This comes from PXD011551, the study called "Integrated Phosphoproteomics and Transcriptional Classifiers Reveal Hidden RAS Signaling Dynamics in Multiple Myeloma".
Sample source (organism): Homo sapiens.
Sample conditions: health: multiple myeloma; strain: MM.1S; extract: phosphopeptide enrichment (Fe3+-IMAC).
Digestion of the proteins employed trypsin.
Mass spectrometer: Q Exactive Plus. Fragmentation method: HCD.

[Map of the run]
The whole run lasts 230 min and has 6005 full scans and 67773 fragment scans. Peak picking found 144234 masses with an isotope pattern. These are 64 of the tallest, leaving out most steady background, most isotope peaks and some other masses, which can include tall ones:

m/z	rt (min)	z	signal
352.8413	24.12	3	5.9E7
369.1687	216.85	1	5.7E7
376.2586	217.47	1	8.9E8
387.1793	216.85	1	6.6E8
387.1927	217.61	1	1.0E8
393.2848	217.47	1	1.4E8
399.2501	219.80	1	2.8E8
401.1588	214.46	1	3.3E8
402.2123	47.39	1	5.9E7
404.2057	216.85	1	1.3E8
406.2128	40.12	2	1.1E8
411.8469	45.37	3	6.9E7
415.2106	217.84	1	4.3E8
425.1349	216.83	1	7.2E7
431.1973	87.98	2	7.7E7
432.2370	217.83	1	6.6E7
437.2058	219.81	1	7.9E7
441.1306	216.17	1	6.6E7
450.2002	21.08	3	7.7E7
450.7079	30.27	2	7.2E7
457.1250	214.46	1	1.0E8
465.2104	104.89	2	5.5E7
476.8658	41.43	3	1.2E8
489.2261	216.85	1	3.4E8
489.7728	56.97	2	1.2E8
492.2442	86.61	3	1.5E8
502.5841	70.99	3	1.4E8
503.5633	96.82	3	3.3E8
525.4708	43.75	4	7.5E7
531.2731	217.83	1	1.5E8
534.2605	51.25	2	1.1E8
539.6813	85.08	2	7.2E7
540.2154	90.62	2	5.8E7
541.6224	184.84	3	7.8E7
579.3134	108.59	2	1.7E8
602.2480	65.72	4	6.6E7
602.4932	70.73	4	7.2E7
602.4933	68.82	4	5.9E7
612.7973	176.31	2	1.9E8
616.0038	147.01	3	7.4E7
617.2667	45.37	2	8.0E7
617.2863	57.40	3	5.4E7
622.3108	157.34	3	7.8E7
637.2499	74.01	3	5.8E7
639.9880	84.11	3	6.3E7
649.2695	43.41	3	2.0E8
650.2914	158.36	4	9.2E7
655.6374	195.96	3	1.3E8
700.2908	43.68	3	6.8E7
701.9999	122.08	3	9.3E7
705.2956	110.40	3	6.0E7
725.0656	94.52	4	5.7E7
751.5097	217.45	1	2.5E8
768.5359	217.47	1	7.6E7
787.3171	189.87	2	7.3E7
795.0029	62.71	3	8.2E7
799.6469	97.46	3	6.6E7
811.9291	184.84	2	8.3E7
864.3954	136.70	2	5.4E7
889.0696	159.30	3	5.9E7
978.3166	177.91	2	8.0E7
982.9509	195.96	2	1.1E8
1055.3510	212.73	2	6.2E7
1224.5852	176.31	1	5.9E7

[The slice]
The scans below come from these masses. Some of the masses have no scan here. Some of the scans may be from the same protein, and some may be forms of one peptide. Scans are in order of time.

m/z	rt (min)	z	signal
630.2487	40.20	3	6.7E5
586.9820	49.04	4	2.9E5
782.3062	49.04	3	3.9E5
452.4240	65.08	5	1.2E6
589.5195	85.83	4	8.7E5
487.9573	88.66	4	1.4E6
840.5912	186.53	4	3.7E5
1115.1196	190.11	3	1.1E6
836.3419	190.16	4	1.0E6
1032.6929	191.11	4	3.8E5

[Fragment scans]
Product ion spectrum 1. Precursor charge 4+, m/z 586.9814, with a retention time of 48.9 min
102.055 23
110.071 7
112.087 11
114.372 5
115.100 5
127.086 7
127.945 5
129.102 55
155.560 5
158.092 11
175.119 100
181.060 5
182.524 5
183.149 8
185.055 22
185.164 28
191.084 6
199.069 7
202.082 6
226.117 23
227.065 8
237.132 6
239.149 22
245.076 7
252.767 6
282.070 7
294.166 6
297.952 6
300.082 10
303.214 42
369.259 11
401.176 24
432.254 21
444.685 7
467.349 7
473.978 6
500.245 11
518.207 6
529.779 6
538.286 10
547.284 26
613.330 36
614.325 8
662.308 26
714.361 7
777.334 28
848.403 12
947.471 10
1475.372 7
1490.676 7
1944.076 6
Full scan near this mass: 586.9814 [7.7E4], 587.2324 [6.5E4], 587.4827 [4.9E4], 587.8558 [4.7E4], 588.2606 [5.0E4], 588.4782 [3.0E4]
Ion assignments:
175.12  y1+
303.21  y2+
432.25  y3+
547.28  y4+
662.31  y5+
777.33  y6+
369.26  b3+
613.33  b5+
158.09  y1-NH3+
444.69  y7-H2O++
185.16  a2+
227.07  internal ED-H2O
245.08  internal ED
401.18  internal RED
500.25  internal VRED
102.06  immonium E
112.09  immonium R-NH3
Assignment: LVREDENDAS(ph)DDEDDDEKR (confidence 0.90)
Source protein: PAX3- and PAX7-binding protein 1 (PAXBP1, Q9Y5B6)

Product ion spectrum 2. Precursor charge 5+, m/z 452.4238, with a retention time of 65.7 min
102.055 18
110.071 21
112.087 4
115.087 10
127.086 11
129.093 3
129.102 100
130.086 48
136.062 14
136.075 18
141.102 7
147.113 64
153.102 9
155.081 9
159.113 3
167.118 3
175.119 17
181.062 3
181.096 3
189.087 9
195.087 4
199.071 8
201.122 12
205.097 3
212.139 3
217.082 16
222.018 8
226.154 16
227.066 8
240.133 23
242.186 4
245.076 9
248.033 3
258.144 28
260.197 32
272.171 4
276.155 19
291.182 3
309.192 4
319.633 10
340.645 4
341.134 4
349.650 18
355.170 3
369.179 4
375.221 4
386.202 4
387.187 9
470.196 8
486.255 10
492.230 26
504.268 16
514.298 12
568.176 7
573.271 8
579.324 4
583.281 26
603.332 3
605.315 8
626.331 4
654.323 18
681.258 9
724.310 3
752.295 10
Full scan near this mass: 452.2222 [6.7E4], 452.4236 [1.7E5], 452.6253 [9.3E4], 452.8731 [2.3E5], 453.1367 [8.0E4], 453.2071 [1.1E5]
Ion assignments: -
Assignment: unidentified

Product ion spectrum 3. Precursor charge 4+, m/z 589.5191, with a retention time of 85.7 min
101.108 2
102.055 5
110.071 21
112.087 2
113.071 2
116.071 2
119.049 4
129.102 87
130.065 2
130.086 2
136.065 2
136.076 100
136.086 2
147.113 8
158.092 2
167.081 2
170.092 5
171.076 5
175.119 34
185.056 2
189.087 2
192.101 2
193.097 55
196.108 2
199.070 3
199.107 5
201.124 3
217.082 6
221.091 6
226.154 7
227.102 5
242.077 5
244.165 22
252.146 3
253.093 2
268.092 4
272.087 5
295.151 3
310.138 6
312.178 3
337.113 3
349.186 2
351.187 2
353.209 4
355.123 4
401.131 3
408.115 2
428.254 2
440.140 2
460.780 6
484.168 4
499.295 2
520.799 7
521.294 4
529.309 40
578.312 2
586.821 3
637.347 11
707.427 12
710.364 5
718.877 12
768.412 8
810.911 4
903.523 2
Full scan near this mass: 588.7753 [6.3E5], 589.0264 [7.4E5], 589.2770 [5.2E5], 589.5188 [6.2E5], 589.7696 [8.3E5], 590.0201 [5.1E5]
Ion assignments:
175.12  y1+
312.18  y2+
707.43  y6+
460.78  y8++
529.31  y9++
353.21  y9+++
586.82  y10++
637.35  y11++
718.88  y12++
768.41  y13++
221.09  b2+
158.09  y1-NH3+
295.15  y2-NH3+
903.52  y8-NH3+
520.80  y9-NH3++
578.31  y10-NH3++
710.36  y12-NH3++
193.10  a2+
189.09  internal SE-CO
199.07  internal SE-H2O
217.08  internal SE
253.09  internal DH
351.19  internal HGR
101.11  immonium K
102.06  immonium E
110.07  immonium H
112.09  immonium R-NH3
136.08  immonium Y
Assignment: GYTS(ph)DSEVYTDHGRPGKIHR (confidence 0.50); alternatively GYTSDS(ph)EVYTDHGRPGKIHR (confidence 0.25); alternatively GYT(ph)SDSEVYTDHGRPGKIHR (confidence 0.25)
Localization is not certain.
Source protein: Golgi-specific brefeldin A-resistance guanine nucleotide exchange factor 1 (GBF1, Q92538)

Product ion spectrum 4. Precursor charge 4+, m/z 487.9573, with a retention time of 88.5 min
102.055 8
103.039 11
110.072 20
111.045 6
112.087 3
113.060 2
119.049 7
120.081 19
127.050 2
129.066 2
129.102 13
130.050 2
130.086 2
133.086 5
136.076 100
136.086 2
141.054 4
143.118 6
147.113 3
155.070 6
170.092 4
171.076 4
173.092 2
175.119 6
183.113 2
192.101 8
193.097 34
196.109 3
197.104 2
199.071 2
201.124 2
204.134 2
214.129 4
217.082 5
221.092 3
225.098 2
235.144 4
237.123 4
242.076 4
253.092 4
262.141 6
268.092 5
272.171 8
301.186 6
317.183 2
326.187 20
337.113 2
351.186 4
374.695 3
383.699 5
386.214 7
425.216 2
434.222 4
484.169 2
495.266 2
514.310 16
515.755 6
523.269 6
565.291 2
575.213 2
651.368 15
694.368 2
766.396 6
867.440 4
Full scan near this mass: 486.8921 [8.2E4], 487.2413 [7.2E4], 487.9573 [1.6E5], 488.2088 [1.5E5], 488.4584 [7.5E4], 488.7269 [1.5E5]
Ion assignments:
147.11  y1+
204.13  y2+
301.19  y3+
514.31  y5+
651.37  y6+
326.19  y6++
766.40  y7+
383.70  y7++
867.44  y8+
434.22  y8++
515.76  y9++
565.29  y10++
221.09  b2+
129.10  y1-H2O+
130.09  y1-NH3+
374.70  y7-H2O++
425.22  y8-H2O++
193.10  a2+
199.07  internal SE-H2O
214.13  internal GR
217.08  internal SE
225.10  internal DH-CO
253.09  internal DH
351.19  internal HGR
102.06  immonium E
110.07  immonium H
112.09  immonium R-NH3
136.08  immonium Y
Assignment: GYTS(ph)DSEVYTDHGRPGK (confidence 0.45); alternatively GYTSDS(ph)EVYTDHGRPGK (confidence 0.30); alternatively GYT(ph)SDSEVYTDHGRPGK (confidence 0.20)
Localization is not certain.
Source protein: Golgi-specific brefeldin A-resistance guanine nucleotide exchange factor 1 (GBF1, Q92538)

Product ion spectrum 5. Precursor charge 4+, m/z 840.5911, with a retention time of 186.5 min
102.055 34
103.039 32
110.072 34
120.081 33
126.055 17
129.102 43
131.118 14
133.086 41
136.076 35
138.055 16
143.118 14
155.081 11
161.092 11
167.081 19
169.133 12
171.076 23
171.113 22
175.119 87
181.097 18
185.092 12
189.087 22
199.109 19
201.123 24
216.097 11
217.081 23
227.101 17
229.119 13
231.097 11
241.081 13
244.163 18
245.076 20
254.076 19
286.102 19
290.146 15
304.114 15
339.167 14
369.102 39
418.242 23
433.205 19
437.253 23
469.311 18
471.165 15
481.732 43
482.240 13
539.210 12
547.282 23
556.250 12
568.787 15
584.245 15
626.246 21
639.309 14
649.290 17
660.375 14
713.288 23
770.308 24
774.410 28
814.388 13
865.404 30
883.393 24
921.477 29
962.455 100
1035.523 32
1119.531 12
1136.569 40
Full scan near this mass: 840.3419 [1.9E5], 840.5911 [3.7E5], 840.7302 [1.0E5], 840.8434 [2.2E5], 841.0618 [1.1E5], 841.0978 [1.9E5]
Ion assignments:
175.12  y1+
290.15  y2+
418.24  y3+
547.28  y4+
660.38  y5+
774.41  y6+
921.48  y7+
1035.52  y8+
1136.57  y9+
568.79  y9++
471.17  b4+
584.25  b5+
713.29  b6+
770.31  b7+
883.39  b8+
1119.53  y9-NH3+
155.08  b2-CH4SO+
649.29  b6-CH4SO+
556.25  a5+
102.06  immonium E
110.07  immonium H
120.08  immonium F
Assignment: M(ox)ADHLEGLSS(ph)DDEETS(ph)TDITNFNLEKDR isolated at M+1 (confidence 0.15); alternatively M(ox)ADHLEGLS(ph)SDDEETS(ph)TDITNFNLEKDR isolated at M+1 (confidence 0.15); alternatively M(ox)ADHLEGLSS(ph)DDEET(ph)STDITNFNLEKDR isolated at M+1 (confidence 0.10); alternatively M(ox)ADHLEGLS(ph)S(ph)DDEETSTDITNFNLEKDR isolated at M+1 (confidence 0.10)
Localization is not certain.
Source protein: PAX3- and PAX7-binding protein 1 (PAXBP1, Q9Y5B6), if the peptide is right

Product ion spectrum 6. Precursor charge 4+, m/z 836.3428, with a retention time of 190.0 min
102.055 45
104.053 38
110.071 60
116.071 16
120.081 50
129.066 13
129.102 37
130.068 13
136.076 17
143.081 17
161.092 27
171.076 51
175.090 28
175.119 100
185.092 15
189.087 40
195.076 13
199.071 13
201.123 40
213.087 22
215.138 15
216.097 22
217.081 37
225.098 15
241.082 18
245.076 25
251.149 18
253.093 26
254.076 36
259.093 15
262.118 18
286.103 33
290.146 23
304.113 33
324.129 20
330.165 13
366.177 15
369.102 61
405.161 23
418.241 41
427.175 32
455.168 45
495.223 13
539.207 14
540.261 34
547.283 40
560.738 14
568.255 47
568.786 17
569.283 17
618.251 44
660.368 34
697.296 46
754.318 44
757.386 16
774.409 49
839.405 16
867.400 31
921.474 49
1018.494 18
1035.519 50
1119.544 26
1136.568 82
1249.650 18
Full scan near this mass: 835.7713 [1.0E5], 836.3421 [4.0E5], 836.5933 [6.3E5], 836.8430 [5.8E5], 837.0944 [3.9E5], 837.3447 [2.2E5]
Ion assignments:
175.12  y1+
290.15  y2+
418.24  y3+
547.28  y4+
660.37  y5+
774.41  y6+
921.47  y7+
1035.52  y8+
1136.57  y9+
568.79  y9++
1249.65  y10+
455.17  b4+
568.26  b5+
697.30  b6+
754.32  b7+
867.40  b8+
757.39  y6-NH3+
1018.49  y8-NH3+
1119.54  y9-NH3+
175.09  a2+
427.18  a4+
540.26  a5+
839.41  a8+
189.09  internal TD-CO
199.07  internal TD-H2O
201.12  internal LS
215.14  internal IT
216.10  internal TN
217.08  internal TD
225.10  internal DH-CO
241.08  internal EE-H2O
245.08  internal DE
251.15  internal HL
253.09  internal DH
259.09  internal EE
262.12  internal NF
324.13  internal ADH
330.17  internal TDI
366.18  internal DHL
495.22  internal DHLE
102.06  immonium E
104.05  immonium M
110.07  immonium H
120.08  immonium F
569.28  y9++ M+1
Assignment: MADHLEGLSS(ph)DDEETS(ph)TDITNFNLEKDR (confidence 0.20); alternatively MADHLEGLS(ph)SDDEETS(ph)TDITNFNLEKDR (confidence 0.15); alternatively MADHLEGLSS(ph)DDEET(ph)STDITNFNLEKDR (confidence 0.15); alternatively MADHLEGLS(ph)SDDEET(ph)STDITNFNLEKDR (confidence 0.10)
Localization is not certain.
Source protein: PAX3- and PAX7-binding protein 1 (PAXBP1, Q9Y5B6), if the peptide is right

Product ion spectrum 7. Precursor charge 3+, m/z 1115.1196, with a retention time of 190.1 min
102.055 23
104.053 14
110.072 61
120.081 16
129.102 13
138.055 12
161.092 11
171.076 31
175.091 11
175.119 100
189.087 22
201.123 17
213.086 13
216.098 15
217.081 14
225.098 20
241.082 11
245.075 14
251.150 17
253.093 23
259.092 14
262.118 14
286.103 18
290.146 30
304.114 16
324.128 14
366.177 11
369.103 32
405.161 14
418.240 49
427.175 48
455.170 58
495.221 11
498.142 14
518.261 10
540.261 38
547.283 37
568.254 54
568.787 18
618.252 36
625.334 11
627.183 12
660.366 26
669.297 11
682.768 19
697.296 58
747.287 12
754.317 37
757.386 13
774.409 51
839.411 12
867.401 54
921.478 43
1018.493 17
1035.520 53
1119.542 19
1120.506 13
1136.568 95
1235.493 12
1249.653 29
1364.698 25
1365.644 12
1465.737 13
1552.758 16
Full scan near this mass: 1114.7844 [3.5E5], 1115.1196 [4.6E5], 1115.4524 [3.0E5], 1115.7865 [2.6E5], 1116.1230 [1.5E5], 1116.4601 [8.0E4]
Ion assignments:
175.12  y1+
290.15  y2+
418.24  y3+
547.28  y4+
660.37  y5+
774.41  y6+
921.48  y7+
1035.52  y8+
518.26  y8++
1136.57  y9+
568.79  y9++
1249.65  y10+
625.33  y10++
1465.74  y12+
1552.76  y13+
455.17  b4+
568.25  b5+
697.30  b6+
754.32  b7+
867.40  b8+
757.39  y6-NH3+
1018.49  y8-NH3+
1119.54  y9-NH3+
175.09  a2+
427.18  a4+
540.26  a5+
669.30  a6+
839.41  a8+
161.09  internal TS-CO
171.08  internal TS-H2O
189.09  internal TS
216.10  internal TN
217.08  internal TD
225.10  internal DH-CO
241.08  internal EE-H2O
245.08  internal DE
251.15  internal HL
253.09  internal DH
259.09  internal EE
262.12  internal NF
286.10  internal STD-H2O
304.11  internal STD
324.13  internal ADH
366.18  internal DHL
405.16  internal TSTD
495.22  internal DHLE
102.06  immonium E
104.05  immonium M
110.07  immonium H
120.08  immonium F
Assignment: MADHLEGLS(ph)S(ph)DDEETSTDITNFNLEKDR isolated at M+1 (confidence 0.40); alternatively MADHLEGLSS(ph)DDEET(ph)STDITNFNLEKDR isolated at M+1 (confidence 0.25); alternatively MADHLEGLS(ph)SDDEET(ph)STDITNFNLEKDR isolated at M+1 (confidence 0.20)
Localization is not certain.
Source protein: PAX3- and PAX7-binding protein 1 (PAXBP1, Q9Y5B6)

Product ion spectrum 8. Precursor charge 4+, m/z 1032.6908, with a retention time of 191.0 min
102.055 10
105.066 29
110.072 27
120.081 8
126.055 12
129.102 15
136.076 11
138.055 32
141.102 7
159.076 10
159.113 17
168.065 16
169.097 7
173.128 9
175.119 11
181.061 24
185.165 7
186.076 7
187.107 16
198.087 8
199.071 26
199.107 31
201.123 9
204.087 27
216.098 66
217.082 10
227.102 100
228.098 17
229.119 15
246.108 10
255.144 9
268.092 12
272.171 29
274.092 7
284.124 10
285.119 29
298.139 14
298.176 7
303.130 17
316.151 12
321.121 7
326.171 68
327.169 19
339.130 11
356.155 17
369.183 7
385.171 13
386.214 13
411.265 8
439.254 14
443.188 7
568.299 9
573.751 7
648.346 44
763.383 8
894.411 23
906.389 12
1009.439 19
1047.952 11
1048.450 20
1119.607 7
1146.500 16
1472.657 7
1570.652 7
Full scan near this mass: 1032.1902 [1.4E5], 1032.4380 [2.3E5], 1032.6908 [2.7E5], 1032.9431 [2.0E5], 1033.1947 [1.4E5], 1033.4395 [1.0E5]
Ion assignments:
175.12  y1+
272.17  y2+
386.21  y3+
648.35  y5+
894.41  y7+
1009.44  y8+
1146.50  y9+
573.75  y9++
216.10  b2+
303.13  b3+
255.14  y2-NH3+
369.18  y3-NH3+
1472.66  y13-H3PO4+
906.39  y16-H3PO4++
1047.95  y19-H3PO4++
198.09  b2-H2O+
199.07  b2-NH3+
285.12  b3-H2O+
356.16  b4-H2O+
443.19  b5-H2O+
228.10  internal SAS-H2O
246.11  internal SAS
284.12  internal PAD
298.14  internal SVE-H2O
298.18  internal SIP
316.15  internal SVE
326.17  internal PEV
439.25  internal IPEV
568.30  internal PEVLE
102.06  immonium E
110.07  immonium H
136.08  immonium Y
1048.45  y19-H3PO4++ M+1
Assignment: SQSASVESIPEVLEEC(cam)TSPADHSDSAS(ph)VHDMDYVNPR isolated at M+2 (confidence 0.40); alternatively SQSASVESIPEVLEEC(cam)TSPADHSDS(ph)ASVHDMDYVNPR isolated at M+2 (confidence 0.40); alternatively SQSASVESIPEVLEEC(cam)TSPADHS(ph)DSASVHDMDYVNPR isolated at M+2 (confidence 0.10)
Localization is not certain.
Source protein: Golgi-specific brefeldin A-resistance guanine nucleotide exchange factor 1 (GBF1, Q92538)

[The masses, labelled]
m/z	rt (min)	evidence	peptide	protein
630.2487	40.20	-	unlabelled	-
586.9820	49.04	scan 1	LVREDENDAS(ph)DDEDDDEKR	PAXBP1
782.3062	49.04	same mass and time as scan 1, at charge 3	LVREDENDAS(ph)DDEDDDEKR	PAXBP1
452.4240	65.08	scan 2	unlabelled	-
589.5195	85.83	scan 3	GYTS(ph)DSEVYTDHGRPGKIHR (site uncertain)	GBF1
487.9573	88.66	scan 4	GYTS(ph)DSEVYTDHGRPGK (site uncertain)	GBF1
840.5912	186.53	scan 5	M(ox)ADHLEGLSS(ph)DDEETS(ph)TDITNFNLEKDR isolated at M+1 (only a guess)	PAXBP1, if the peptide is right
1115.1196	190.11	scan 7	MADHLEGLS(ph)S(ph)DDEETSTDITNFNLEKDR isolated at M+1 (site uncertain)	PAXBP1
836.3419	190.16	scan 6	MADHLEGLSS(ph)DDEETS(ph)TDITNFNLEKDR (only a guess)	PAXBP1, if the peptide is right
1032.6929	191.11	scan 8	SQSASVESIPEVLEEC(cam)TSPADHSDSAS(ph)VHDMDYVNPR isolated at M+2 (site uncertain)	GBF1

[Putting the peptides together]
- Scans 1 and 7: 2 peptides of PAX3- and PAX7-binding protein 1 (PAXBP1, Q9Y5B6). These scans cover residues 253-271 and 549-576 of its 917 residues. Scans 5 and 6 may belong here too.
- Scans 3, 4 and 8: 3 peptides of Golgi-specific brefeldin A-resistance guanine nucleotide exchange factor 1 (GBF1, Q92538). These scans cover residues 346-382 and 1316-1335 of its 1860 residues.